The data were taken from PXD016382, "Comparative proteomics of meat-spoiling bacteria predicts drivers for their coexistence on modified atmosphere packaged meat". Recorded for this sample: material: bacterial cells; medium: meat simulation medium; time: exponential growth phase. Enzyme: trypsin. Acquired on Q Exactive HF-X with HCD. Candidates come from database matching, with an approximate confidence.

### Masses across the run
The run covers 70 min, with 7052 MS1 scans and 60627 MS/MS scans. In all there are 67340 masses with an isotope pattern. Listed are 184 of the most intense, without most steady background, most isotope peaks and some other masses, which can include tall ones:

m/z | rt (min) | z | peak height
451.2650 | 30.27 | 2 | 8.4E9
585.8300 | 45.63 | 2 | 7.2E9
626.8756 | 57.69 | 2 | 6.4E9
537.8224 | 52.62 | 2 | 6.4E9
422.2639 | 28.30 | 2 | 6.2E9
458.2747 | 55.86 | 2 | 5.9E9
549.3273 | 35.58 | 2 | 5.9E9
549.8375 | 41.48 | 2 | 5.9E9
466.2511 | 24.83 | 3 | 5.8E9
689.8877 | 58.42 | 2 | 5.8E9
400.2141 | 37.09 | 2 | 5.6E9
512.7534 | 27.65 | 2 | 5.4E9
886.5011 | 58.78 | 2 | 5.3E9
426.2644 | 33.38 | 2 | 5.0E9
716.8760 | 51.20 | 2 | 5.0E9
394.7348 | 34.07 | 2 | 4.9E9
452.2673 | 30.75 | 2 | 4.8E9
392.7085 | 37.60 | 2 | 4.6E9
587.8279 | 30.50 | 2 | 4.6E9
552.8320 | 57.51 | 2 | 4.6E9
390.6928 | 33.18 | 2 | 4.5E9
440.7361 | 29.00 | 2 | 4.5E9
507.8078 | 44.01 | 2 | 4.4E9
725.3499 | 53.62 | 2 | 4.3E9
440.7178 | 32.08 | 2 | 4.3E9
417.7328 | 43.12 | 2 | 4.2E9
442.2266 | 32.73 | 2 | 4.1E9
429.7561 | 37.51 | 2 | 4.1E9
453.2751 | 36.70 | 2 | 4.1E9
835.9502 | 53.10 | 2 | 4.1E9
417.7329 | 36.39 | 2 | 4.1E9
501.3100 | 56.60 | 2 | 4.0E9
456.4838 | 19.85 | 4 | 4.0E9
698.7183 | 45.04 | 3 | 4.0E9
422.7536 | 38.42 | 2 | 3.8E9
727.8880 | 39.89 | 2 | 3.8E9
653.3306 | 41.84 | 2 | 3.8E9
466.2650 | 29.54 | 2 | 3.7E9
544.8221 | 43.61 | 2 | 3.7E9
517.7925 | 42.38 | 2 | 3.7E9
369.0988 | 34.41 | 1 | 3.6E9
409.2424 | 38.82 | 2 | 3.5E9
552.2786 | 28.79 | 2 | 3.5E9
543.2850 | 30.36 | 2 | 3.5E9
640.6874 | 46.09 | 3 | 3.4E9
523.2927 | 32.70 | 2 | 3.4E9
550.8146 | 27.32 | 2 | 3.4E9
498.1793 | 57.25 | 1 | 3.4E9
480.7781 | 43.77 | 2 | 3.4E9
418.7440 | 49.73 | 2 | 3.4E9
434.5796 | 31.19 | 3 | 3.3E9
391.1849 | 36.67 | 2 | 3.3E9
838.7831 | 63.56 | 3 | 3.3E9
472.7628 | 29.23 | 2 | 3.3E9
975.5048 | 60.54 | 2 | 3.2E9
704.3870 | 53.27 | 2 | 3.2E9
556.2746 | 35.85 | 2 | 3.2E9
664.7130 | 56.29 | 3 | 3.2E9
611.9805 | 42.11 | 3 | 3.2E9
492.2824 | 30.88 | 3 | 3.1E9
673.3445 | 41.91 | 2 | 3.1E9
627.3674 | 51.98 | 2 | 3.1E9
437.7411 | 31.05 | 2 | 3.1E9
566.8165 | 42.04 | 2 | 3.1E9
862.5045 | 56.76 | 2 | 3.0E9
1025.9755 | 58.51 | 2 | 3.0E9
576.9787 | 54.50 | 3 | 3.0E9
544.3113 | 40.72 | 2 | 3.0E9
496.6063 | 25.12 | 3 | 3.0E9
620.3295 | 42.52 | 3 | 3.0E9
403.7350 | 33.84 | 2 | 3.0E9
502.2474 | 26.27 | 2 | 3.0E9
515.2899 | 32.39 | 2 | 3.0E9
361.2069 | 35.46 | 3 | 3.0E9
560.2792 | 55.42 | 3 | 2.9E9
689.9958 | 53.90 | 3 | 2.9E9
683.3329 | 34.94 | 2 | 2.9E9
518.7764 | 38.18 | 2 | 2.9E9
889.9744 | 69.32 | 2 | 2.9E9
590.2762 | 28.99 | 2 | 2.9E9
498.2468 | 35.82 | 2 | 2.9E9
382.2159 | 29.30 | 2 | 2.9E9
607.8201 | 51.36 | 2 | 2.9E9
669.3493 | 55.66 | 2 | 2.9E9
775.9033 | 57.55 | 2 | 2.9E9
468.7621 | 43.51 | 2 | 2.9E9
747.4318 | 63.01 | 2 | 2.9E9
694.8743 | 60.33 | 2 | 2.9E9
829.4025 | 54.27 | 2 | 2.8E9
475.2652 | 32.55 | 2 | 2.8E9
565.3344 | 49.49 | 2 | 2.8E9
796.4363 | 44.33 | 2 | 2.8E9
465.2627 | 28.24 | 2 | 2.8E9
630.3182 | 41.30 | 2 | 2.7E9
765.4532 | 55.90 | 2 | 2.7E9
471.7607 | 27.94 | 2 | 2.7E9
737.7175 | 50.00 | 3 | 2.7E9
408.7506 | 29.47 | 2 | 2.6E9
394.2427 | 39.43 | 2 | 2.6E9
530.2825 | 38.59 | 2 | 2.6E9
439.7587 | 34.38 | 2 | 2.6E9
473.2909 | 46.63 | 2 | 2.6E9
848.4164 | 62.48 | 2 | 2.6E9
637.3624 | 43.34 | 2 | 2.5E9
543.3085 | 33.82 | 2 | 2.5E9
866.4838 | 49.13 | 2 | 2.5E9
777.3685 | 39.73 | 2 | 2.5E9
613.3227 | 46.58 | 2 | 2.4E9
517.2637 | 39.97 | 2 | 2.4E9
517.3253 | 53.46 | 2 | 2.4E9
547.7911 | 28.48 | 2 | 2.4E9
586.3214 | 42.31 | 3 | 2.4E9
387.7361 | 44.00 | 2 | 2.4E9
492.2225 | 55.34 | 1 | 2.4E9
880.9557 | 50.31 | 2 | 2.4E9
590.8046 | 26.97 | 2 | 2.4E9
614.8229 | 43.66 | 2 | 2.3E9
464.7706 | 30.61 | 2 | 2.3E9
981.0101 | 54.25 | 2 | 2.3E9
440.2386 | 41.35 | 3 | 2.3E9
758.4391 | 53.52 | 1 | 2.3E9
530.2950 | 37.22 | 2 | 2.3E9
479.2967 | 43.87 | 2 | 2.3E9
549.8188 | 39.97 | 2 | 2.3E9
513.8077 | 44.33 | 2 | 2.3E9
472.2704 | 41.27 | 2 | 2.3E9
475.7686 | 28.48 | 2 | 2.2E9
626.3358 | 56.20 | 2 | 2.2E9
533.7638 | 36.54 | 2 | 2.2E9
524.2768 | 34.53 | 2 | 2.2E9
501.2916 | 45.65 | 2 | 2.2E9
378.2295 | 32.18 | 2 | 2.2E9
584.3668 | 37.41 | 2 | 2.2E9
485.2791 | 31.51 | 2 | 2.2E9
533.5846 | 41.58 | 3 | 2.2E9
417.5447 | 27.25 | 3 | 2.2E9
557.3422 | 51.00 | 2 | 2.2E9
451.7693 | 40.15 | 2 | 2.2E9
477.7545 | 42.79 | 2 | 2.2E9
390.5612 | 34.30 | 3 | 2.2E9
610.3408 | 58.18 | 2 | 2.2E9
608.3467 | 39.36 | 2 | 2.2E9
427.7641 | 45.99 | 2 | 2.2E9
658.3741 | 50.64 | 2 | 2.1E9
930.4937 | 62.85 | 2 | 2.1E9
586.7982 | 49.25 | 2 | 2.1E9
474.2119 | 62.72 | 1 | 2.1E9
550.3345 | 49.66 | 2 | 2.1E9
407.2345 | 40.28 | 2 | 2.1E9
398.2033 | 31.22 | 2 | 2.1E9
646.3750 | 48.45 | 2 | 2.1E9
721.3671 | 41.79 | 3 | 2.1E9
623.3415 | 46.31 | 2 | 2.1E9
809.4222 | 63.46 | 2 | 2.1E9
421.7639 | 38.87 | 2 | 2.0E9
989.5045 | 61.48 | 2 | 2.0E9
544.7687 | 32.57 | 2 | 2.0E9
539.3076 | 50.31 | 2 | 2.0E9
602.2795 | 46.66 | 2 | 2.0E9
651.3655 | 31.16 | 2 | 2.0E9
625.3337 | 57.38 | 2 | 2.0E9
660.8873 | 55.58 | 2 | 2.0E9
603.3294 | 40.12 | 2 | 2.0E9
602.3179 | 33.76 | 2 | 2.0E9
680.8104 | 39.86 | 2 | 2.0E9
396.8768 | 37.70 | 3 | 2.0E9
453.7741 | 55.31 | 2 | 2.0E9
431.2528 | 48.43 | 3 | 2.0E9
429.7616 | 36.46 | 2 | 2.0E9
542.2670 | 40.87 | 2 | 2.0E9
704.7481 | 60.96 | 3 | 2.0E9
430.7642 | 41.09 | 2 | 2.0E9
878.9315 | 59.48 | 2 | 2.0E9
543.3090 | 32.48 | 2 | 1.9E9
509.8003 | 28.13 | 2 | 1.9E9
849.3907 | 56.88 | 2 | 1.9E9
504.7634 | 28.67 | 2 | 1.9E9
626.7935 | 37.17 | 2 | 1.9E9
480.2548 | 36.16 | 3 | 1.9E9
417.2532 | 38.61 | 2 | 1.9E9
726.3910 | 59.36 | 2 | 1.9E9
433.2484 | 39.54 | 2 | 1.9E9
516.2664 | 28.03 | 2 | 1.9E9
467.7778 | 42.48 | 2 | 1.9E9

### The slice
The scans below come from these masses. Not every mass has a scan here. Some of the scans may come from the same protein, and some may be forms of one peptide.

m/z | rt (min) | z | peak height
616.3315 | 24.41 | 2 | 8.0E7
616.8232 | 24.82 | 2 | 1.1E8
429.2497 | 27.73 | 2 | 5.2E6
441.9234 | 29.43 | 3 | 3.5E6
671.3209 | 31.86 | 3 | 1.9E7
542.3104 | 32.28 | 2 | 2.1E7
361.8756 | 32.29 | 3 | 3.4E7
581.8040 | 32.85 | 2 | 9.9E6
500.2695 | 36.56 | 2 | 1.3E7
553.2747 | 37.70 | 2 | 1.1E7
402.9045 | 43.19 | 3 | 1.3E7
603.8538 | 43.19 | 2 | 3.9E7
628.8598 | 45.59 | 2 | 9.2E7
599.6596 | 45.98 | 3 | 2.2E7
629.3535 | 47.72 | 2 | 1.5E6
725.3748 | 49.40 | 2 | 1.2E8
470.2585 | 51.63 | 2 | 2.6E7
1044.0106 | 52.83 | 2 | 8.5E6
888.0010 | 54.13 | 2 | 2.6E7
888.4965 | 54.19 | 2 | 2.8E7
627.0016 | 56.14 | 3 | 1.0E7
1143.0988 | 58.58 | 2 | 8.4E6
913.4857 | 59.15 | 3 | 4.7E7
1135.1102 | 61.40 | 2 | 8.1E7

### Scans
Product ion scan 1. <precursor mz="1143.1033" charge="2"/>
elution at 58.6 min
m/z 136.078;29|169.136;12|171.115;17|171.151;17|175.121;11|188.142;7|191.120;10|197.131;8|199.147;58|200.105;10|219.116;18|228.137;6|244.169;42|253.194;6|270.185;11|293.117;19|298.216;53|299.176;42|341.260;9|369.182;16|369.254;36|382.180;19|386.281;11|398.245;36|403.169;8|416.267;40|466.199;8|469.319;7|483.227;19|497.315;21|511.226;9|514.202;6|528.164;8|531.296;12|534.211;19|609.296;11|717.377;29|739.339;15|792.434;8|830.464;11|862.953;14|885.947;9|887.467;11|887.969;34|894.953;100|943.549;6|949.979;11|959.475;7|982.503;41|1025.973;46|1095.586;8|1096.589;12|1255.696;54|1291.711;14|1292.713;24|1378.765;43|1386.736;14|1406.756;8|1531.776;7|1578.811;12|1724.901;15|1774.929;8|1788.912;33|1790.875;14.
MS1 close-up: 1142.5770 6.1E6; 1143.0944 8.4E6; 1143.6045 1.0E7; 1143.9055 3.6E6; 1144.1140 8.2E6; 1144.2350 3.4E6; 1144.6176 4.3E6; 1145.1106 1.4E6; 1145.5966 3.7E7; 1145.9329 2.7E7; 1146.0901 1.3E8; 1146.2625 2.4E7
Top candidate: VVVAQPGTM(+15.99)MPSGALIWDGALR (uncertain); VVVAQPGTM(+15.99)MPSGALIWDGAIR (uncertain)
The I/L forms fit the peaks equally well.
From: DUF4479 and tRNA-binding domain-containing protein (KII88_01040, A0AB35FX20)
Explained peaks (top candidate): 175.121 y1+, 416.267 y4+, 531.296 y5+, 717.377 y6+, 830.464 y7+, 943.549 y8+, 1255.696 y12+, 1386.736 y13+, 1788.912 y17+, 894.953 y17++, 199.147 b2+, 298.216 b3+, 369.254 b4+, 497.315 b5+, 1724.901 y17-CH4SO+, 862.953 y17-CH4SO++, 885.947 y17-H2O++, 949.979 y18-H2O++, 171.151 a2+, 341.260 a4+, 469.319 a5+, 171.115 int. VA, 200.105 int. AQ, 270.185 int. VVA, 299.176 int. VAQ, 398.245 int. VVAQ, 403.169 int. PGTM(+15.99), 534.211 int. PGTM(+15.99)M

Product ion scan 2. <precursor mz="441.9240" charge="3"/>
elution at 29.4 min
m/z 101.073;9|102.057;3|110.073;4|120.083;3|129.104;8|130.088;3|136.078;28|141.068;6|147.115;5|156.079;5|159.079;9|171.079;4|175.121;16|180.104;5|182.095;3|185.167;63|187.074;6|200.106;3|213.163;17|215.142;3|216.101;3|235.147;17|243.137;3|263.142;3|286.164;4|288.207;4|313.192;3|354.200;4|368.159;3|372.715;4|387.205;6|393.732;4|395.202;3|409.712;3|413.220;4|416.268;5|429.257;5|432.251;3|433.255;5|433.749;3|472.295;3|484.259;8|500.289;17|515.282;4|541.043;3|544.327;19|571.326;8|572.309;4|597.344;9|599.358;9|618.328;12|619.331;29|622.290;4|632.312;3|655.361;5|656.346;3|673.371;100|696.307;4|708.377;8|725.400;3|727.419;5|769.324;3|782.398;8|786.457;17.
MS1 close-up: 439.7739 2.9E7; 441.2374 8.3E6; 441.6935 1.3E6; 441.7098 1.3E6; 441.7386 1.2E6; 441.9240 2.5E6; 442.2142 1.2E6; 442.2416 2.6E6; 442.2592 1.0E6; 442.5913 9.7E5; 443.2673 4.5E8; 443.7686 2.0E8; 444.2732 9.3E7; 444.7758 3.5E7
Top candidate: TREIVQIAHEK (secure)
From: Class II fructose-1,6-bisphosphate aldolase (fba, A0ABS7V273)
Explained peaks: 147.115 y1+, 413.220 y3+, 484.259 y4+, 597.344 y5+, 725.400 y6+, 313.192 y8+++, 387.205 b3+, 500.289 b4+, 599.358 b5+, 727.419 b6+, 129.104 y1-H2O+, 130.088 y1-NH3+, 708.377 y6-NH3+, 354.200 y6-H2O++, 472.295 a4+, 101.073 imm(Q), 102.057 imm(E), 110.073 imm(H)

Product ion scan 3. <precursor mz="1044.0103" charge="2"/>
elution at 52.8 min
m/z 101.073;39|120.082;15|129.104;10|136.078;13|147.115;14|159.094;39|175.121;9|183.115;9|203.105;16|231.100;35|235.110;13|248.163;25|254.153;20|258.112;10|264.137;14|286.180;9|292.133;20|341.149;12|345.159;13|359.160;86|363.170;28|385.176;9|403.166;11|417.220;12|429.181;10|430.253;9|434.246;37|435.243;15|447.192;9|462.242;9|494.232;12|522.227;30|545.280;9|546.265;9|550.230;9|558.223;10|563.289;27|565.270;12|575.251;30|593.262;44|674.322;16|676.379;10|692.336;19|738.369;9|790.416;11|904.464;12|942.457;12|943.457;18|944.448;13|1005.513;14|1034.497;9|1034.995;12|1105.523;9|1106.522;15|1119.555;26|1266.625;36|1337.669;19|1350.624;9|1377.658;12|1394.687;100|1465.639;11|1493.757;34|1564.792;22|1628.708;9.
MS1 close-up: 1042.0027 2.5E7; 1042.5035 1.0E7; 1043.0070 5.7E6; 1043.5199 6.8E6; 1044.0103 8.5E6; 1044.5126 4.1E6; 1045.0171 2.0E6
Top candidate: TEQYAVGAFNTNNLEWTK with an M+1 precursor (secure)
From: Class II fructose-1,6-bisphosphate aldolase (fba, A0ABS7V273)
Explained peaks: 147.115 y1+, 248.163 y2+, 434.246 y3+, 563.289 y4+, 676.379 y5+, 790.416 y6+, 904.464 y7+, 1005.513 y8+, 1119.555 y9+, 1266.625 y10+, 1337.669 y11+, 1394.687 y12+, 1493.757 y13+, 1564.792 y14+, 231.100 b2+, 359.160 b3+, 522.227 b4+, 593.262 b5+, 692.336 b6+, 129.104 y1-H2O+, 417.220 y3-NH3+, 545.280 y4-H2O+, 546.265 y4-NH3+, 1377.658 y12-NH3+, 738.369 y13-H2O++, 341.149 b3-H2O+, 575.251 b5-H2O+, 674.322 b6-H2O+, 203.105 a2+, 494.232 a4+, 565.270 a5+, 1034.497 prec-H2O++, 1034.995 prec-NH3++, 235.110 int. YA, 258.112 int. EQ, 264.137 int. QY-CO, 292.133 int. QY, 363.170 int. QYA, 462.242 int. QYAV, 101.073 imm(Q), 120.082 imm(F), 136.078 imm(Y), 159.094 imm(W)

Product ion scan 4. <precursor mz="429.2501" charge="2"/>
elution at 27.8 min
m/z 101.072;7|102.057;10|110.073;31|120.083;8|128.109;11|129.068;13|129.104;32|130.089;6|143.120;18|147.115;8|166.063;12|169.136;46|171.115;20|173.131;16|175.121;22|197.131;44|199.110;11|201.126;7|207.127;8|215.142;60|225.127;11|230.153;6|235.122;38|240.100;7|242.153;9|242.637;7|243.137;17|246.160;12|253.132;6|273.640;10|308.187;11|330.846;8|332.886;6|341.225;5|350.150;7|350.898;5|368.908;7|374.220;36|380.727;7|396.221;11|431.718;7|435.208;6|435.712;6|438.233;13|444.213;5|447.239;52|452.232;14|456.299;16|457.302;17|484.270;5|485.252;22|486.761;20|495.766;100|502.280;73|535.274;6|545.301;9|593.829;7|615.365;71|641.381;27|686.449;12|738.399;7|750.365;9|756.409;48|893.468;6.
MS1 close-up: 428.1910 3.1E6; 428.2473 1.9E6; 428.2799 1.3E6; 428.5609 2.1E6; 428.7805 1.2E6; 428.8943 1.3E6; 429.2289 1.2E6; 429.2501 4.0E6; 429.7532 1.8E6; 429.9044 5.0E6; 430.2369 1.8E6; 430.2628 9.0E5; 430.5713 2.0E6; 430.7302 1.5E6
Top candidate: EIIQQAR (secure)
From: Class II fructose-1,6-bisphosphate aldolase (fba, A0ABS7V273)
Explained peaks: 175.121 y1+, 246.160 y2+, 374.220 y3+, 502.280 y4+, 615.365 y5+, 308.187 y5++, 243.137 b2+, 484.270 y4-H2O+, 485.252 y4-NH3+, 225.127 b2-H2O+, 102.057 a1+, 215.142 a2+, 101.072 imm(Q)

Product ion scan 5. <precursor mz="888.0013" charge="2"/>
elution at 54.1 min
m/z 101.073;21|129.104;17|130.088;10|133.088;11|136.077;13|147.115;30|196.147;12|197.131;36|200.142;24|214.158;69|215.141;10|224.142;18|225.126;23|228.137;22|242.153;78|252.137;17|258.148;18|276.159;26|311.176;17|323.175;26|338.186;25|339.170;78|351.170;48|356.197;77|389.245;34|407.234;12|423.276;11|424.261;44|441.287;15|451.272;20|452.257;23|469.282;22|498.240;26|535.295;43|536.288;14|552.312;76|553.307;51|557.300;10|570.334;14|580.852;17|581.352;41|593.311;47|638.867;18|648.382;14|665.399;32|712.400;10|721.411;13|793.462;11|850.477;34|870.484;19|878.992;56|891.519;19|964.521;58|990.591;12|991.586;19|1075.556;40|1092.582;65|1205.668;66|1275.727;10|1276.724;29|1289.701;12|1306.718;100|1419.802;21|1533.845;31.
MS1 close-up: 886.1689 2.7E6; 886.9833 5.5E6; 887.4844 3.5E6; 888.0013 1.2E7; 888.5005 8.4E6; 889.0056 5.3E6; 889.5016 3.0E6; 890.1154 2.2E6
Top candidate: QLNITLQNGQIYLEK (secure)
From: DUF4479 and tRNA-binding domain-containing protein (KII88_01040, A0AB35FX20)
Explained peaks: 147.115 y1+, 276.159 y2+, 389.245 y3+, 552.312 y4+, 665.399 y5+, 850.477 y7+, 964.521 y8+, 1092.582 y9+, 1205.668 y10+, 1306.718 y11+, 1419.802 y12+, 1533.845 y13+, 242.153 b2+, 356.197 b3+, 469.282 b4+, 570.334 b5+, 129.104 y1-H2O+, 130.088 y1-NH3+, 258.148 y2-H2O+, 1075.556 y9-NH3+, 1289.701 y11-NH3+, 224.142 b2-H2O+, 225.126 b2-NH3+, 338.186 b3-H2O+, 339.170 b3-NH3+, 451.272 b4-H2O+, 452.257 b4-NH3+, 553.307 b5-NH3+, 793.462 b7-H2O+, 101.073 a1+, 214.158 a2+, 441.287 a4+, 878.992 prec-H2O++, 197.131 int. IT-H2O, 200.142 int. LN-CO, 215.141 int. IT, 228.137 int. LN, 136.077 imm(Y)

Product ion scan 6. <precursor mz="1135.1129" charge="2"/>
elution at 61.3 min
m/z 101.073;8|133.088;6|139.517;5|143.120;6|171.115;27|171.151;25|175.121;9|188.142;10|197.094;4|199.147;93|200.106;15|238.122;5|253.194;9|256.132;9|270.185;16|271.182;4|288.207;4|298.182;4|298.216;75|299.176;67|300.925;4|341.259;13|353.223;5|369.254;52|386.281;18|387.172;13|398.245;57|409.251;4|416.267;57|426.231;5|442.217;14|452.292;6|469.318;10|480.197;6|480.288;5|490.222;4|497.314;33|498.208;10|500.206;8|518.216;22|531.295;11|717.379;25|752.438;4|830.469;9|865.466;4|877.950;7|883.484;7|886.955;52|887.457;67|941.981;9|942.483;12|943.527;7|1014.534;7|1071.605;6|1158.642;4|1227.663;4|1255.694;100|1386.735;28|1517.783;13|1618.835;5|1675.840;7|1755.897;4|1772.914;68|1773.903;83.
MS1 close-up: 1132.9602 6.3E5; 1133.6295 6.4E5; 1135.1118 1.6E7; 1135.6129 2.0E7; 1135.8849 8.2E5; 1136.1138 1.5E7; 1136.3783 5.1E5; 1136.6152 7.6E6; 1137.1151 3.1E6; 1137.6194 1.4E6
Top candidate: VVVAQPGTMMPSGALIWDGALR (uncertain); VVVAQPGTMMPSGALIWDGAIR (uncertain)
The I/L forms fit the peaks equally well.
From: DUF4479 and tRNA-binding domain-containing protein (KII88_01040, A0AB35FX20)
Explained peaks (top candidate): 175.121 y1+, 288.207 y2+, 416.267 y4+, 531.295 y5+, 717.379 y6+, 830.469 y7+, 1071.605 y10+, 1158.642 y11+, 1255.694 y12+, 1386.735 y13+, 1517.783 y14+, 1618.835 y15+, 1675.840 y16+, 1772.914 y17+, 886.955 y17++, 199.147 b2+, 298.216 b3+, 369.254 b4+, 497.314 b5+, 752.438 b8+, 883.484 b9+, 271.182 y2-NH3+, 877.950 y17-H2O++, 941.981 y18-H2O++, 480.288 b5-NH3+, 865.466 b9-H2O+, 171.151 a2+, 341.259 a4+, 469.318 a5+, 143.120 int. VA-CO, 171.115 int. VA, 200.106 int. AQ, 238.122 int. PGT-H2O, 256.132 int. PGT, 270.185 int. VVA, 299.176 int. VAQ, 387.172 int. PGTM, 398.245 int. VVAQ, 518.216 int. PGTMM, 101.073 imm(Q), 887.457 y17++ isotope, 942.483 y18-H2O++ isotope, 1773.903 y17+ isotope

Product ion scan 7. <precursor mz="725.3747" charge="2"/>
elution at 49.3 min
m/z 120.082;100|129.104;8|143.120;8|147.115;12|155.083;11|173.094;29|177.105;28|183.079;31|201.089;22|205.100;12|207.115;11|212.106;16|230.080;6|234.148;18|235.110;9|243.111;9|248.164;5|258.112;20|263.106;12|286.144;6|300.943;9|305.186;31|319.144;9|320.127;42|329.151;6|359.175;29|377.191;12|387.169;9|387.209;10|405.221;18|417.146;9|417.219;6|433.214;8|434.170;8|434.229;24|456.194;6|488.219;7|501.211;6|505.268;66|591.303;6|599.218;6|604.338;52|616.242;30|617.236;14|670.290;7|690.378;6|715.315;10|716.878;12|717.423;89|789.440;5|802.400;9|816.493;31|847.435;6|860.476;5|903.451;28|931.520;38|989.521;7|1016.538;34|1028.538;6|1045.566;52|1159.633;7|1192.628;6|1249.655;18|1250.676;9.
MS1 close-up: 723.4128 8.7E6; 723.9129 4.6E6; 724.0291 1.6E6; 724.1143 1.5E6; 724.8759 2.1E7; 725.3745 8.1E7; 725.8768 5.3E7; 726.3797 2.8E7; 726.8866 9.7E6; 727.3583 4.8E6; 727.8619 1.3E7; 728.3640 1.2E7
Top candidate: EAGFNDVLVAEASK (secure)
From: DUF4479 and tRNA-binding domain-containing protein (KII88_01040, A0AB35FX20)
Explained peaks: 147.115 y1+, 234.148 y2+, 305.186 y3+, 434.229 y4+, 505.268 y5+, 604.338 y6+, 717.423 y7+, 816.493 y8+, 931.520 y9+, 1045.566 y10+, 1192.628 y11+, 1249.655 y12+, 201.089 b2+, 258.112 b3+, 129.104 y1-H2O+, 1028.538 y10-NH3+, 183.079 b2-H2O+, 387.169 b4-H2O+, 501.211 b5-H2O+, 616.242 b6-H2O+, 715.315 b7-H2O+, 173.094 a2+, 177.105 int. GF-CO, 205.100 int. GF, 230.080 int. ND, 319.144 int. GFN, 329.151 int. NDV, 434.170 int. GFND, 120.082 imm(F)

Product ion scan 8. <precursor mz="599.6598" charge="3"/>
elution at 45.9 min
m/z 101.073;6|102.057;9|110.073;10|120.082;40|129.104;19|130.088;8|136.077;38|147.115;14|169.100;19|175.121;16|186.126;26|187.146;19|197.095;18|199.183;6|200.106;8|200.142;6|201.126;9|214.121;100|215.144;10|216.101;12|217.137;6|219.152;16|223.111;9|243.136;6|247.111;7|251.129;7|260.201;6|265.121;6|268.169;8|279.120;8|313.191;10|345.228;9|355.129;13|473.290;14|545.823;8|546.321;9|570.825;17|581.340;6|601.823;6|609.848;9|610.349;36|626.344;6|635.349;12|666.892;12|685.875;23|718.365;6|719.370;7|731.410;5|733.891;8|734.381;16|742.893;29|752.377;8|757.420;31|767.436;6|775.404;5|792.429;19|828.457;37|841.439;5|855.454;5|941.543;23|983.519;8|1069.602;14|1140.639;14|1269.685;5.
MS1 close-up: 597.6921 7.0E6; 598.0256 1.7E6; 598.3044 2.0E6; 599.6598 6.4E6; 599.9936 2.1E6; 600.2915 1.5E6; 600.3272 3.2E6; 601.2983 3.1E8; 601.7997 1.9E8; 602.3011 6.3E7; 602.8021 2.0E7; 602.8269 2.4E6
Top candidate: VNVNTEAQLAFHQAVR (secure)
From: Class II fructose-1,6-bisphosphate aldolase (fba, A0ABS7V273)
Explained peaks: 175.121 y1+, 345.228 y3+, 473.290 y4+, 610.349 y5+, 757.420 y6+, 828.457 y7+, 941.543 y8+, 1069.602 y9+, 1140.639 y10+, 570.825 y10++, 1269.685 y11+, 635.349 y11++, 685.875 y12++, 742.893 y13++, 792.429 y14++, 214.121 b2+, 313.191 b3+, 626.344 y11-H2O++, 733.891 y13-H2O++, 734.381 y13-NH3++, 197.095 b2-NH3+, 718.365 b13-NH3++, 186.126 a2+, 200.106 int. AQ, 216.101 int. NT, 101.073 imm(Q), 102.057 imm(E), 110.073 imm(H), 120.082 imm(F)

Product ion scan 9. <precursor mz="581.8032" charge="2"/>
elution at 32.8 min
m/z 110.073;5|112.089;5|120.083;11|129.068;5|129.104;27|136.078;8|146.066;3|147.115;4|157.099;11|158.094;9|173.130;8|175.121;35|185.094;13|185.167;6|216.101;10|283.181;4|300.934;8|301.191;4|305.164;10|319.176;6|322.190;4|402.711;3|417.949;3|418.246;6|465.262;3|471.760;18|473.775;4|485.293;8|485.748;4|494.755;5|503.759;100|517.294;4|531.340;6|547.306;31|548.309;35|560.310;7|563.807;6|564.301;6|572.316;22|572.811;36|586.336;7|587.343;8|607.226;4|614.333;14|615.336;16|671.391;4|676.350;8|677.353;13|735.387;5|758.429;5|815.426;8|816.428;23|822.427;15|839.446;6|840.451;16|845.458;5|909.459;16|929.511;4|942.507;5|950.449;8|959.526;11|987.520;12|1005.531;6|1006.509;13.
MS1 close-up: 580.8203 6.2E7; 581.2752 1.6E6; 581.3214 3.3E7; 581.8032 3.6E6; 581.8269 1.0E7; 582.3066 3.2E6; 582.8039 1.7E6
Top candidate: GVPSSGM(+15.99)IVSGR (secure)
From: DUF4479 and tRNA-binding domain-containing protein (KII88_01040, A0AB35FX20)
Explained peaks: 175.121 y1+, 319.176 y3+, 418.246 y4+, 735.387 y7+, 822.427 y8+, 909.459 y9+, 1006.509 y10+, 503.759 y10++, 157.099 b2+, 158.094 y1-NH3+, 671.391 y7-CH4SO+, 758.429 y8-CH4SO+, 402.711 y8-H2O++, 845.458 y9-CH4SO+, 942.507 y10-CH4SO+, 471.760 y10-CH4SO++, 494.755 y10-H2O++, 129.104 a2+, 112.089 imm(R-NH3)
Likely co-fragmented peptide: AGSIREPQFR [z=2] - 129.068 b2+, 216.101 b3+, 322.190 y2+, 547.306 y4+, 614.333 b6+, 676.350 y5+, 839.446 b8+

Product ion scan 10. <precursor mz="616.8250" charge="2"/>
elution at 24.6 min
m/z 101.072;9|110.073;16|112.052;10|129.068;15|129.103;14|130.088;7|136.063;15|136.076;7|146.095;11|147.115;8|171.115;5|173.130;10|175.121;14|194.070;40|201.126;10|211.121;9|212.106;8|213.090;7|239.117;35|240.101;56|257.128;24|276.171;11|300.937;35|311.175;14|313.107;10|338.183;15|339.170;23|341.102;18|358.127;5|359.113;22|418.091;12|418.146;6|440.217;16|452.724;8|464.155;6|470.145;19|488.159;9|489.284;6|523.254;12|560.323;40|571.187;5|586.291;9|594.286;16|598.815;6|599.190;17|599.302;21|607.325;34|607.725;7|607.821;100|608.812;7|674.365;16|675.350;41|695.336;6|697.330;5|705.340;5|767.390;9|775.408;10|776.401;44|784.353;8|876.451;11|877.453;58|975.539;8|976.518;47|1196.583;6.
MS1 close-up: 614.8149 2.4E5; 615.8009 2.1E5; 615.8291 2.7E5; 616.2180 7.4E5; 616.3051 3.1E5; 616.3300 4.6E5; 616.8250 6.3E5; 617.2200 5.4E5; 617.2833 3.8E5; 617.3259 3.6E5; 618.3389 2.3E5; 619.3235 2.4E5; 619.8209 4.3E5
Top candidate: QQVTTN(+0.98)GQVTR (probable)
From: DUF4479 and tRNA-binding domain-containing protein (KII88_01040, A0AB35FX20)
Explained peaks: 175.121 y1+, 276.171 y2+, 560.323 y5+, 675.350 y6+, 776.401 y7+, 877.453 y8+, 976.518 y9+, 257.128 b2+, 239.117 b2-H2O+, 240.101 b2-NH3+, 338.183 b3-H2O+, 339.170 b3-NH3+, 440.217 b4-NH3+, 101.072 a1+, 607.821 prec-H2O++, 173.130 int. VT-CO, 201.126 int. VT

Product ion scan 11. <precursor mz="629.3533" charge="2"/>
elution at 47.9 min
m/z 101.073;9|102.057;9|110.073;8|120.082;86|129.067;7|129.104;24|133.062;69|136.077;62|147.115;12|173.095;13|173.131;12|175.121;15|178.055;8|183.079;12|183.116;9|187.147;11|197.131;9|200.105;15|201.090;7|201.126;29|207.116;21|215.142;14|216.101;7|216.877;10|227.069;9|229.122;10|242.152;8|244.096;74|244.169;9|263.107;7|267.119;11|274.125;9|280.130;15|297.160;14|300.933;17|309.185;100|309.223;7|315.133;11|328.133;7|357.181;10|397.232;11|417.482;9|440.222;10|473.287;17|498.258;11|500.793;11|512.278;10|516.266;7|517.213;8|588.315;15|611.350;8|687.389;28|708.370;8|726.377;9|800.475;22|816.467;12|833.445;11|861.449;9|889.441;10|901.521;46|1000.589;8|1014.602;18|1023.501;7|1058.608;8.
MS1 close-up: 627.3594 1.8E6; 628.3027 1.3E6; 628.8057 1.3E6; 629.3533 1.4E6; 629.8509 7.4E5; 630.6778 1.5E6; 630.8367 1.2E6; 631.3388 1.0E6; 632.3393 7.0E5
Top candidate: DQITIVN(+0.98)NAIR (secure)
From: DUF4479 and tRNA-binding domain-containing protein (KII88_01040, A0AB35FX20)
Explained peaks: 175.121 y1+, 473.287 y4+, 588.315 y5+, 687.389 y6+, 800.475 y7+, 901.521 y8+, 1014.602 y9+, 244.096 b2+, 357.181 b3+, 227.069 b2-NH3+, 440.222 b4-H2O+, 216.101 a2+, 101.073 imm(Q)

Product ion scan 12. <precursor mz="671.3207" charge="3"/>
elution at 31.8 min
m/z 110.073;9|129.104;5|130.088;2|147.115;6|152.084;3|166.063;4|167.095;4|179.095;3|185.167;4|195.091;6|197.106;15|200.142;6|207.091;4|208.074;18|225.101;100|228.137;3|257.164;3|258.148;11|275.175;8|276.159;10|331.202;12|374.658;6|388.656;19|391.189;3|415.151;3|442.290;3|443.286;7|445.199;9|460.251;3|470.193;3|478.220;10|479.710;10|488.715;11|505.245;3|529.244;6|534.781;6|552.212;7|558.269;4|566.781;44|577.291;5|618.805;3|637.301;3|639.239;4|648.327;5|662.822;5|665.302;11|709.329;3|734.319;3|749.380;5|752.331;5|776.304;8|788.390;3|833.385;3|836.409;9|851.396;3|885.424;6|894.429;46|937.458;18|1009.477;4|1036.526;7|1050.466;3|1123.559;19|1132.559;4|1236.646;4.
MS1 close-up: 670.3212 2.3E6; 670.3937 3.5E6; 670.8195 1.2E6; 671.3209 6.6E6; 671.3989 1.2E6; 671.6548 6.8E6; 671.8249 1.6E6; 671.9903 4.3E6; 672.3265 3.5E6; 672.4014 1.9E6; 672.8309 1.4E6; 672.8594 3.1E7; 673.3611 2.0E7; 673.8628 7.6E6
Top candidate: SHPDSDHLSVTSTAVSDEK (secure)
From: DUF4479 and tRNA-binding domain-containing protein (KII88_01040, A0AB35FX20)
Explained peaks: 147.115 y1+, 276.159 y2+, 391.189 y3+, 478.220 y4+, 577.291 y5+, 648.327 y6+, 749.380 y7+, 836.409 y8+, 937.458 y9+, 1036.526 y10+, 1123.559 y11+, 1236.646 y12+, 788.390 y15++, 894.429 y17++, 225.101 b2+, 639.239 b6+, 776.304 b7+, 388.656 b7++, 445.199 b8++, 488.715 b9++, 129.104 y1-H2O+, 130.088 y1-NH3+, 258.148 y2-H2O+, 885.424 y17-H2O++, 207.091 b2-H2O+, 479.710 b9-H2O++, 529.244 b10-H2O++, 709.329 b14-H2O++, 197.106 a2+, 415.151 int. PDSD, 552.212 int. PDSDH, 665.302 int. PDSDHL, 110.073 imm(H)

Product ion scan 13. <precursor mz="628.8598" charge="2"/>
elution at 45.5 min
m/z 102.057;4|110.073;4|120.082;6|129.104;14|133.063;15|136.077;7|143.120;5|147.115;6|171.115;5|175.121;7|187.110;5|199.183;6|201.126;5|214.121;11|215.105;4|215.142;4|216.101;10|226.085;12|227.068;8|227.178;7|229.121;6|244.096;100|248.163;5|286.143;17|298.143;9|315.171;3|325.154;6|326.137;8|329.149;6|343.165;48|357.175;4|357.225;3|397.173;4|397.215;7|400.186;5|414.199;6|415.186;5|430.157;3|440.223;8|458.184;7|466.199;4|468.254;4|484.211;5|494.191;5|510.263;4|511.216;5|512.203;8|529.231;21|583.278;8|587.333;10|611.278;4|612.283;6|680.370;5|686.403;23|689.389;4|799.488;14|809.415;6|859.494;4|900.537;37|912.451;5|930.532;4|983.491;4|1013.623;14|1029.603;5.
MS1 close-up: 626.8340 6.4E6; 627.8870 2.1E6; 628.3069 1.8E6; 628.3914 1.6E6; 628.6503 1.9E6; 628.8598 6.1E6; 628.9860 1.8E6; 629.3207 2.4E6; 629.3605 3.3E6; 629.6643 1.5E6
Against scan 11, this peptide measures about 0.99 Da lighter. Shared peaks include that scan's b2+ and y1+. Shifted by that mass: scan 11's y5+ to 587.333, y6+ to 686.403, y7+ to 799.488, y8+ to 900.537, y9+ to 1013.623.
Top candidate: DQITIVNNAIR (secure)
From: DUF4479 and tRNA-binding domain-containing protein (KII88_01040, A0AB35FX20)
Explained peaks: 175.121 y1+, 587.333 y5+, 686.403 y6+, 799.488 y7+, 900.537 y8+, 1013.623 y9+, 244.096 b2+, 226.085 b2-H2O+, 227.068 b2-NH3+, 440.223 b4-H2O+, 216.101 a2+

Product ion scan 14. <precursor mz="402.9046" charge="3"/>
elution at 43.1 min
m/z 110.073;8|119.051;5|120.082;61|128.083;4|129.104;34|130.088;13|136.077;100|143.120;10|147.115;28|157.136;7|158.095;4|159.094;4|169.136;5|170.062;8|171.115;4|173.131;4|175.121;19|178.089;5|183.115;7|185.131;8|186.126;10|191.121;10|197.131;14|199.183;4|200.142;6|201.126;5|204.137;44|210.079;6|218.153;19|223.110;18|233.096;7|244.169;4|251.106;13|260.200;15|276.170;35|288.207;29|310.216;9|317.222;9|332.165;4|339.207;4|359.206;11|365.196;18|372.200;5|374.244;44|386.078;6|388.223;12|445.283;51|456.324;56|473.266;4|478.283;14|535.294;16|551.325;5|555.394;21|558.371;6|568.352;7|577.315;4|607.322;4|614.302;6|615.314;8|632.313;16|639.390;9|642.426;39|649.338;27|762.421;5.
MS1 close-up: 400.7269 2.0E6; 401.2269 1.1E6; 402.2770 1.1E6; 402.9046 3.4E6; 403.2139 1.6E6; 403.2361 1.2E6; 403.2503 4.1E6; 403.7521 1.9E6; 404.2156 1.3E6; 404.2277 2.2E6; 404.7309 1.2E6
Top candidate: KTTGFNIAGLGK (secure)
From: DUF4479 and tRNA-binding domain-containing protein (KII88_01040, A0AB35FX20)
Explained peaks: 147.115 y1+, 204.137 y2+, 317.222 y3+, 374.244 y4+, 445.283 y5+, 558.371 y6+, 388.223 b4+, 535.294 b5+, 649.338 b6+, 762.421 b7+, 129.104 y1-H2O+, 130.088 y1-NH3+, 186.126 y2-H2O+, 632.313 b6-NH3+, 120.082 imm(F)

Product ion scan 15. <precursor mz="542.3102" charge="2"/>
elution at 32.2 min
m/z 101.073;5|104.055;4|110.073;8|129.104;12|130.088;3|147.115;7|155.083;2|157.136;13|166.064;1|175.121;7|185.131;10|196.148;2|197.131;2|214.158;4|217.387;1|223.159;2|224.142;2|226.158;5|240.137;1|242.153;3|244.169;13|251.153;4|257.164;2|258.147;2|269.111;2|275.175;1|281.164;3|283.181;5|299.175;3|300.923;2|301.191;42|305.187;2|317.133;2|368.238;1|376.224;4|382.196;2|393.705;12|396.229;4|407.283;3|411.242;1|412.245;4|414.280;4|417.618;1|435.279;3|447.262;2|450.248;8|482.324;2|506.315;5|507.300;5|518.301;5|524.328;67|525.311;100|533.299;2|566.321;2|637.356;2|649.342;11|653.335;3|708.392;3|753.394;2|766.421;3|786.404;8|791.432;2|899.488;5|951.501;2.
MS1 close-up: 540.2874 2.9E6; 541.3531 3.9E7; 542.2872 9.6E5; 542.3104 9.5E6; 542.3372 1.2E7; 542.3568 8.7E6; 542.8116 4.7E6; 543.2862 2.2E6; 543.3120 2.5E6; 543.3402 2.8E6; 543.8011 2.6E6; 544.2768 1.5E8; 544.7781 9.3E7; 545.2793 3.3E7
Top candidate: AILHMAATQK (secure)
From: Class II fructose-1,6-bisphosphate aldolase (fba, A0ABS7V273)
Explained peaks: 147.115 y1+, 275.175 y2+, 376.224 y3+, 447.262 y4+, 518.301 y5+, 649.342 y6+, 786.404 y7+, 393.705 y7++, 899.488 y8+, 450.248 y8++, 185.131 b2+, 435.279 b4+, 566.321 b5+, 637.356 b6+, 708.392 b7+, 129.104 y1-H2O+, 130.088 y1-NH3+, 257.164 y2-H2O+, 258.147 y2-NH3+, 791.432 b8-H2O+, 157.136 a2+, 407.283 a4+, 533.299 prec-H2O++, 382.196 int. LHM, 101.073 imm(Q), 104.055 imm(M), 110.073 imm(H)

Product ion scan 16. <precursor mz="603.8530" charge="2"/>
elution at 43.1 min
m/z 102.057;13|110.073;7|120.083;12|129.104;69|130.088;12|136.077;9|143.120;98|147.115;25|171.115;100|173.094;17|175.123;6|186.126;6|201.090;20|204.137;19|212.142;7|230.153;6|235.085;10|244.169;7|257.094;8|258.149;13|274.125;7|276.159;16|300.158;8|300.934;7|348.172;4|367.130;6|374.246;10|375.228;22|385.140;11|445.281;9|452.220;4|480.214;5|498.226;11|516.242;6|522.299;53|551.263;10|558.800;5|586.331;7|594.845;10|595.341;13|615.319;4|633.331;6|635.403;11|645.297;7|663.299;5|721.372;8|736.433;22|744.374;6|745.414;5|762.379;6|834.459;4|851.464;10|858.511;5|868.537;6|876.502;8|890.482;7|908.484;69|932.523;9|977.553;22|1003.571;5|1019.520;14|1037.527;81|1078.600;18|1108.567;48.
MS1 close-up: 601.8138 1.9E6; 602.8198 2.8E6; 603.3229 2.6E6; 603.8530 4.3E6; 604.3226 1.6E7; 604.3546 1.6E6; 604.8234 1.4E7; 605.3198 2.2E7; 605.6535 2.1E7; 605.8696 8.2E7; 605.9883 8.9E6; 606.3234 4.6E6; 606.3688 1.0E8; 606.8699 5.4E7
Same neutral mass as scan 14, in a different charge state and at about the same time. The peaks in common include that scan's y1+, y2+, y4+ and y5+.
Top candidate: KTTGFNIAGLGK (secure)
From: DUF4479 and tRNA-binding domain-containing protein (KII88_01040, A0AB35FX20)
Explained peaks: 147.115 y1+, 204.137 y2+, 374.246 y4+, 445.281 y5+, 876.502 y9+, 977.553 y10+, 1078.600 y11+, 230.153 b2+, 890.482 b9+, 1003.571 b10+, 129.104 y1-H2O+, 130.088 y1-NH3+, 186.126 y2-H2O+, 212.142 b2-H2O+, 594.845 prec-H2O++, 595.341 prec-NH3++, 120.083 imm(F)
Likely co-fragmented peptide: VAEGDTIFVEK [z=2] - 171.115 b2+, 276.159 y2+, 300.158 b3+, 375.228 y3+, 522.299 y4+, 736.433 y6+, 851.464 y7+, 908.484 y8+, 1037.527 y9+, 1108.567 y10+

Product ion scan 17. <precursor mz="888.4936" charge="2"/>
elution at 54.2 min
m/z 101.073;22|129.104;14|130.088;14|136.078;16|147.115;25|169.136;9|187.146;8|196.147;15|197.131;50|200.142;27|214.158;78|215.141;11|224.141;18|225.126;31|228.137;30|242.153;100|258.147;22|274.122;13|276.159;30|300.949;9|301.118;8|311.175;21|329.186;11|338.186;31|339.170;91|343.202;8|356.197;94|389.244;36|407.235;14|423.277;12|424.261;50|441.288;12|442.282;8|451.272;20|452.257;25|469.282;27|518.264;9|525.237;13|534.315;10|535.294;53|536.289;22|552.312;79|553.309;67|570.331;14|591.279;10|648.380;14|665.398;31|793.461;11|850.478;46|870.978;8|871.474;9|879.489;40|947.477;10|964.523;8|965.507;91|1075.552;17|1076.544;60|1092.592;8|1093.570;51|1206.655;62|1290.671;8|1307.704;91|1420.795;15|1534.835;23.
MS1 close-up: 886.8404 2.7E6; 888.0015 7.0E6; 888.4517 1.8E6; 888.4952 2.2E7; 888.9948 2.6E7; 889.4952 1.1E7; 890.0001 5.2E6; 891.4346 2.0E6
Relative to scan 5, the neutral mass is about 0.98 Da heavier. Shared peaks include scan 5's b4+, b5+, y1+, y2+, y3+, y4+, y5+ and y7+. Moved by the same mass: scan 5's y8+ to 965.507, y9+ to 1093.570, y10+ to 1206.655, y11+ to 1307.704, y12+ to 1420.795.
Top candidate: QLNITLQN(+0.98)GQIYLEK (secure)
From: DUF4479 and tRNA-binding domain-containing protein (KII88_01040, A0AB35FX20)
Explained peaks: 147.115 y1+, 276.159 y2+, 389.244 y3+, 552.312 y4+, 665.398 y5+, 793.461 y6+, 850.478 y7+, 965.507 y8+, 1093.570 y9+, 1206.655 y10+, 1307.704 y11+, 1420.795 y12+, 1534.835 y13+, 242.153 b2+, 356.197 b3+, 469.282 b4+, 570.331 b5+, 129.104 y1-H2O+, 130.088 y1-NH3+, 258.147 y2-H2O+, 1075.552 y9-H2O+, 1076.544 y9-NH3+, 1290.671 y11-NH3+, 224.141 b2-H2O+, 225.126 b2-NH3+, 338.186 b3-H2O+, 339.170 b3-NH3+, 451.272 b4-H2O+, 452.257 b4-NH3+, 553.309 b5-NH3+, 101.073 a1+, 214.158 a2+, 441.288 a4+, 879.489 prec-H2O++, 187.146 int. IT-CO, 197.131 int. IT-H2O, 200.142 int. LN-CO, 215.141 int. IT, 228.137 int. LN, 301.118 int. QN(+0.98)G, 311.175 int. NIT-H2O, 329.186 int. NIT, 343.202 int. TLQ, 136.078 imm(Y)

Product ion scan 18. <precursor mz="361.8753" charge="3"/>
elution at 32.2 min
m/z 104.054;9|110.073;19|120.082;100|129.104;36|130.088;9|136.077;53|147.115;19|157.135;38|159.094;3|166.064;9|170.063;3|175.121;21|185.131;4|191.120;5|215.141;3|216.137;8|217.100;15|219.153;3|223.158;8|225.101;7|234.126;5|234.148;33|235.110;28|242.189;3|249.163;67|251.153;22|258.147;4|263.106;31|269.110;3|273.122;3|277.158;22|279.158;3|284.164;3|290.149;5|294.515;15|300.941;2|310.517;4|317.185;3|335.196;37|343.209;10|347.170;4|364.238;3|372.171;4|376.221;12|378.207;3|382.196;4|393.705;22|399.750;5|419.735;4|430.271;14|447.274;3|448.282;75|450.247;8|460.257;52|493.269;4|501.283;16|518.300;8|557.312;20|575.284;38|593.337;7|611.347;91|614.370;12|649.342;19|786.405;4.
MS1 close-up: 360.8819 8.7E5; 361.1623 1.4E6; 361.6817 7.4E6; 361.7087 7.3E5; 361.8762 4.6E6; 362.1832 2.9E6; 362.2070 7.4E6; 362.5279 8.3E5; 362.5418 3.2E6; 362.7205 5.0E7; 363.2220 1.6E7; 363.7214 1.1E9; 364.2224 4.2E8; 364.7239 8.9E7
Same neutral mass as scan 15, in a different charge state and at about the same time. Recurring here: scan 15's b2+, y1+, y3+, y5+, y6+, y7+, y7++ and y8++.
Top candidate: AILHMAATQK (secure)
From: Class II fructose-1,6-bisphosphate aldolase (fba, A0ABS7V273)
Explained peaks: 147.115 y1+, 376.221 y3+, 518.300 y5+, 649.342 y6+, 786.405 y7+, 393.705 y7++, 450.247 y8++, 185.131 b2+, 129.104 y1-H2O+, 130.088 y1-NH3+, 258.147 y2-NH3+, 157.135 a2+, 104.054 imm(M), 110.073 imm(H)

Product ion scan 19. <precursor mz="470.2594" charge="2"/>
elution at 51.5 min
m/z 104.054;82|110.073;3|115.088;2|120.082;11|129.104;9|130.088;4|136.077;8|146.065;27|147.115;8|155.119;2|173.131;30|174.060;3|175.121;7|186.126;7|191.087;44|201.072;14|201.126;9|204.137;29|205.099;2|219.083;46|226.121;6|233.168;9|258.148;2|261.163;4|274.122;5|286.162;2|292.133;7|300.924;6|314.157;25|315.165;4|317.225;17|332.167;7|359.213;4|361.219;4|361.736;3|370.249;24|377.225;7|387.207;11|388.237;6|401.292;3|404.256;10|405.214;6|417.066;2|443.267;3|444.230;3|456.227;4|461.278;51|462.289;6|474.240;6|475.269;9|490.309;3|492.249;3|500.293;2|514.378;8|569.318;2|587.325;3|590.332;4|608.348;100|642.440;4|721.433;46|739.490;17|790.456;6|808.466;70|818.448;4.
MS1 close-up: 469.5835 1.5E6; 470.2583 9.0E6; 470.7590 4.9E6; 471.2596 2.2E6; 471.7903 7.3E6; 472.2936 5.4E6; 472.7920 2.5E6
Top candidate: MSIFGSIGK (secure)
From: Class II fructose-1,6-bisphosphate aldolase (fba, A0ABS7V273)
Explained peaks: 147.115 y1+, 204.137 y2+, 317.225 y3+, 404.256 y4+, 461.278 y5+, 608.348 y6+, 721.433 y7+, 361.219 y7++, 808.466 y8+, 219.083 b2+, 332.167 b3+, 129.104 y1-H2O+, 130.088 y1-NH3+, 186.126 y2-H2O+, 443.267 y5-H2O+, 590.332 y6-H2O+, 790.456 y8-H2O+, 201.072 b2-H2O+, 314.157 b3-H2O+, 191.087 a2+, 173.131 int. SI-CO, 201.126 int. SI, 205.099 int. FG, 233.168 int. IF-CO, 258.148 int. GSI, 261.163 int. IF, 274.122 int. FGS-H2O, 292.133 int. FGS, 104.054 imm(M), 120.082 imm(F)

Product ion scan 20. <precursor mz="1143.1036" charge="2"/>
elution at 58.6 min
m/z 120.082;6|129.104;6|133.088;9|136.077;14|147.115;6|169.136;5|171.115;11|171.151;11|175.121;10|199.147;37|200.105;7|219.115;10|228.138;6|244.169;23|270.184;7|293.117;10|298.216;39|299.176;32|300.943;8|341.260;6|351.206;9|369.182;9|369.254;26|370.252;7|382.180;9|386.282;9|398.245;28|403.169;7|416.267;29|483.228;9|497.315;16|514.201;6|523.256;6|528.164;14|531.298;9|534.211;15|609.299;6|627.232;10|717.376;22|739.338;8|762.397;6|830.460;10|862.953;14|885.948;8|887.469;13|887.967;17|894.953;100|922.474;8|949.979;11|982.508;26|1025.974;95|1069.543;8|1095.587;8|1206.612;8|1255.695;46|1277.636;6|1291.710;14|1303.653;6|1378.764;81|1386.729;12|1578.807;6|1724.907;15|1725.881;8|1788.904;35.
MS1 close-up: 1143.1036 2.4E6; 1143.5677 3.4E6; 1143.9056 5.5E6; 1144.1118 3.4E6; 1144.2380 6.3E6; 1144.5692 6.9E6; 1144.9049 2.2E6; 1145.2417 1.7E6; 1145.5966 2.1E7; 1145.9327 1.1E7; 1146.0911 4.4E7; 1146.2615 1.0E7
Top candidate: VVVAQPGTM(+15.99)MPSGALIWDGALR (uncertain); VVVAQPGTM(+15.99)MPSGALIWDGAIR (uncertain)
The I/L forms fit the peaks equally well.
From: DUF4479 and tRNA-binding domain-containing protein (KII88_01040, A0AB35FX20)
Explained peaks (top candidate): 175.121 y1+, 416.267 y4+, 531.298 y5+, 717.376 y6+, 830.460 y7+, 1255.695 y12+, 1386.729 y13+, 1788.904 y17+, 894.953 y17++, 199.147 b2+, 298.216 b3+, 369.254 b4+, 497.315 b5+, 1724.907 y17-CH4SO+, 862.953 y17-CH4SO++, 885.948 y17-H2O++, 949.979 y18-H2O++, 171.151 a2+, 341.260 a4+, 270.184 int. VVA, 299.176 int. VAQ, 398.245 int. VVAQ, 403.169 int. PGTM(+15.99), 534.211 int. PGTM(+15.99)M

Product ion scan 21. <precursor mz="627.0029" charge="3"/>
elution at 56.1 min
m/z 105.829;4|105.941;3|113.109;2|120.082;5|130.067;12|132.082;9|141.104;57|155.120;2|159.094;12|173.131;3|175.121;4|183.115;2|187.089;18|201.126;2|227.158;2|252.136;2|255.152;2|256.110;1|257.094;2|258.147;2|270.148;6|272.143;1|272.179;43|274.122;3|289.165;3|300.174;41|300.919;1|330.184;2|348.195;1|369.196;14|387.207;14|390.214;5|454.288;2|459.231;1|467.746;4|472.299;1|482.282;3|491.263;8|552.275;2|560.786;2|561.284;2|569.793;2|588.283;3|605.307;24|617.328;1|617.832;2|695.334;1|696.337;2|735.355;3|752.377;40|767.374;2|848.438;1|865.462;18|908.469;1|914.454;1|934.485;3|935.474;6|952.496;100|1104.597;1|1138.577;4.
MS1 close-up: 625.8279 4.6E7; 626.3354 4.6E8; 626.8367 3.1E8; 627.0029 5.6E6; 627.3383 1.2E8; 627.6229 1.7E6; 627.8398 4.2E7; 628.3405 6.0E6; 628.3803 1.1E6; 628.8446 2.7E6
Top candidate: SLTERM(+15.99)SIFGSIGKATY with an M+2 precursor (outside chance)
From: a variant or close relative of Class II fructose-1,6-bisphosphate aldolase (fba, A0ABS7V273), if the peptide is right
Explained peaks: 270.148 y5++, 201.126 b2+, 934.485 b8+, 467.746 b8++, 1138.577 b10+, 569.793 b10++, 848.438 b16++, 183.115 b2-H2O+, 459.231 b8-NH3++, 560.786 b10-H2O++, 561.284 b10-NH3++, 173.131 a2+, 120.082 imm(F)

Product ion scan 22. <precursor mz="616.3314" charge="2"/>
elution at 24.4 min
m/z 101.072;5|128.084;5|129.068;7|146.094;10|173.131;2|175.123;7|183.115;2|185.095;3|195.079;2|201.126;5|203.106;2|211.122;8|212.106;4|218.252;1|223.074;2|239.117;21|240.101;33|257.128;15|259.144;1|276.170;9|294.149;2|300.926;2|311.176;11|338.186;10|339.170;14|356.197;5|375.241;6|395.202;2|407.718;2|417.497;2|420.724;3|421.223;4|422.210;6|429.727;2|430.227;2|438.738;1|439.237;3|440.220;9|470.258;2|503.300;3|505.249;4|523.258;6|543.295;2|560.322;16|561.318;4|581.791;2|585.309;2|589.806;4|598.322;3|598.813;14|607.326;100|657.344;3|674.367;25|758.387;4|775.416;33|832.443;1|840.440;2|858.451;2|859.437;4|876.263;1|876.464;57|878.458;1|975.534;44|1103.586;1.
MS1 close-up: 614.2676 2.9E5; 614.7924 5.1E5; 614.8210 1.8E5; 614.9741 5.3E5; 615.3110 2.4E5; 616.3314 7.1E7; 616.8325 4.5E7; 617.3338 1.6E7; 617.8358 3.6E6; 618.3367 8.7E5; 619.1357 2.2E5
Against scan 10, this peptide measures about 0.99 Da lighter. The peaks in common include that scan's b2+, y1+, y2+ and y5+. Moved by the same mass: scan 10's y6+ to 674.367, y7+ to 775.416, y8+ to 876.464, y9+ to 975.534.
Top candidate: QQVTTNGQVTR (secure)
From: DUF4479 and tRNA-binding domain-containing protein (KII88_01040, A0AB35FX20)
Explained peaks: 175.123 y1+, 276.170 y2+, 375.241 y3+, 503.300 y4+, 560.322 y5+, 674.367 y6+, 775.416 y7+, 876.464 y8+, 438.738 y8++, 975.534 y9+, 1103.586 y10+, 257.128 b2+, 356.197 b3+, 259.144 y2-NH3+, 543.295 y5-NH3+, 657.344 y6-NH3+, 758.387 y7-NH3+, 858.451 y8-H2O+, 859.437 y8-NH3+, 429.727 y8-H2O++, 430.227 y8-NH3++, 239.117 b2-H2O+, 240.101 b2-NH3+, 338.186 b3-H2O+, 339.170 b3-NH3+, 439.237 b4-H2O+, 440.220 b4-NH3+, 101.072 a1+, 607.326 prec-H2O++, 173.131 int. VT-CO, 183.115 int. VT-H2O, 185.095 int. TT-H2O, 201.126 int. VT, 203.106 int. TT

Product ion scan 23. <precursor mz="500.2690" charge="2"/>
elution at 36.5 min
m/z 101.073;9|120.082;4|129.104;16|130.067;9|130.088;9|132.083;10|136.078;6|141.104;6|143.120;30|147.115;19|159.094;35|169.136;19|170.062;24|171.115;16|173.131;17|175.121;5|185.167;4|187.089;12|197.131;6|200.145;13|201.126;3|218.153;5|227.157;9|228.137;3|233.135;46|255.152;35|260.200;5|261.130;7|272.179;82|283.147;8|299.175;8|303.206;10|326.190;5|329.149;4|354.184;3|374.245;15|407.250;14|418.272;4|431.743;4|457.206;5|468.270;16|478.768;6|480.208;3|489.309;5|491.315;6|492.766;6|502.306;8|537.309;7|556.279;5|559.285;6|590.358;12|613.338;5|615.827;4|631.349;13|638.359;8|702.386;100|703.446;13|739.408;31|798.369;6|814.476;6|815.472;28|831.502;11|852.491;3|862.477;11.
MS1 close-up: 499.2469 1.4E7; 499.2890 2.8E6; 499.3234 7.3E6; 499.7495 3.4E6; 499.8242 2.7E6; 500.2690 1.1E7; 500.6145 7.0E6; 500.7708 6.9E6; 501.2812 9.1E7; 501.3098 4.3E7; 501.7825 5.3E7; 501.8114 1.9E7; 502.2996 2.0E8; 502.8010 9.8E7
Top candidate: M(+15.99)ITTYNLK (secure)
From: DUF4479 and tRNA-binding domain-containing protein (KII88_01040, A0AB35FX20)
Explained peaks: 147.115 y1+, 260.200 y2+, 374.245 y3+, 537.309 y4+, 638.359 y5+, 739.408 y6+, 852.491 y7+, 261.130 b2+, 129.104 y1-H2O+, 130.088 y1-NH3+, 197.131 b2-CH4SO+, 233.135 a2+, 468.270 prec-CH4SO++, 136.078 imm(Y)

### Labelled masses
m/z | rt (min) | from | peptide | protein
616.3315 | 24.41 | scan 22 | QQVTTNGQVTR | DUF4479 and tRNA-binding domain-containing protein (A0AB35FX20)
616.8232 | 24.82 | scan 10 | QQVTTN(+0.98)GQVTR | DUF4479 and tRNA-binding domain-containing protein (A0AB35FX20)
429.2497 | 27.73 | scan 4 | EIIQQAR | fba
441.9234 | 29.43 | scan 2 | TREIVQIAHEK | fba
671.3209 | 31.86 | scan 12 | SHPDSDHLSVTSTAVSDEK | DUF4479 and tRNA-binding domain-containing protein (A0AB35FX20)
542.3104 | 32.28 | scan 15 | AILHMAATQK | fba
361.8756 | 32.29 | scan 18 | AILHMAATQK | fba
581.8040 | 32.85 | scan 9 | GVPSSGM(+15.99)IVSGR | DUF4479 and tRNA-binding domain-containing protein (A0AB35FX20)
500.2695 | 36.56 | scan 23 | M(+15.99)ITTYNLK | DUF4479 and tRNA-binding domain-containing protein (A0AB35FX20)
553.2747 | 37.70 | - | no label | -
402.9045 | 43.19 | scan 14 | KTTGFNIAGLGK | DUF4479 and tRNA-binding domain-containing protein (A0AB35FX20)
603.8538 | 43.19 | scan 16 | KTTGFNIAGLGK | DUF4479 and tRNA-binding domain-containing protein (A0AB35FX20)
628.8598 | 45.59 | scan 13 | DQITIVNNAIR | DUF4479 and tRNA-binding domain-containing protein (A0AB35FX20)
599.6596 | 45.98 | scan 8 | VNVNTEAQLAFHQAVR | fba
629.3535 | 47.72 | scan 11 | DQITIVN(+0.98)NAIR | DUF4479 and tRNA-binding domain-containing protein (A0AB35FX20)
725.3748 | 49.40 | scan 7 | EAGFNDVLVAEASK | DUF4479 and tRNA-binding domain-containing protein (A0AB35FX20)
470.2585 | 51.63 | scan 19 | MSIFGSIGK | fba
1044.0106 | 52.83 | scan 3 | TEQYAVGAFNTNNLEWTK with an M+1 precursor | fba
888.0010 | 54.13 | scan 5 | QLNITLQNGQIYLEK | DUF4479 and tRNA-binding domain-containing protein (A0AB35FX20)
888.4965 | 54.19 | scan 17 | QLNITLQN(+0.98)GQIYLEK | DUF4479 and tRNA-binding domain-containing protein (A0AB35FX20)
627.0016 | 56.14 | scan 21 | SLTERM(+15.99)SIFGSIGKATY with an M+2 precursor (only a guess) | a variant or close relative of fba, if the peptide is right
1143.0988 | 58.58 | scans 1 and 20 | VVVAQPGTM(+15.99)MPSGALIWDGALR (I or L uncertain) | DUF4479 and tRNA-binding domain-containing protein (A0AB35FX20)
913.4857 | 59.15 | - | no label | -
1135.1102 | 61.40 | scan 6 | VVVAQPGTMMPSGALIWDGALR (I or L uncertain) | DUF4479 and tRNA-binding domain-containing protein (A0AB35FX20)

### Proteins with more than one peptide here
- Scans 1, 5, 6, 7, 9, 10, 11, 12, 13, 14, 16, 17, 20, 22 and 23: 9 peptides of DUF4479 and tRNA-binding domain-containing protein (KII88_01040, A0AB35FX20). These scans cover residues 1-8, 25-35, 43-94, 105-123 and 140-173 of its 218 residues.
- Scans 2, 3, 4, 8, 15, 18 and 19: 6 peptides of Class II fructose-1,6-bisphosphate aldolase (fba, A0ABS7V273). These scans cover residues 8-42, 119-129, 234-249 and 284-292 of its 295 residues. Scan 21 may belong here too.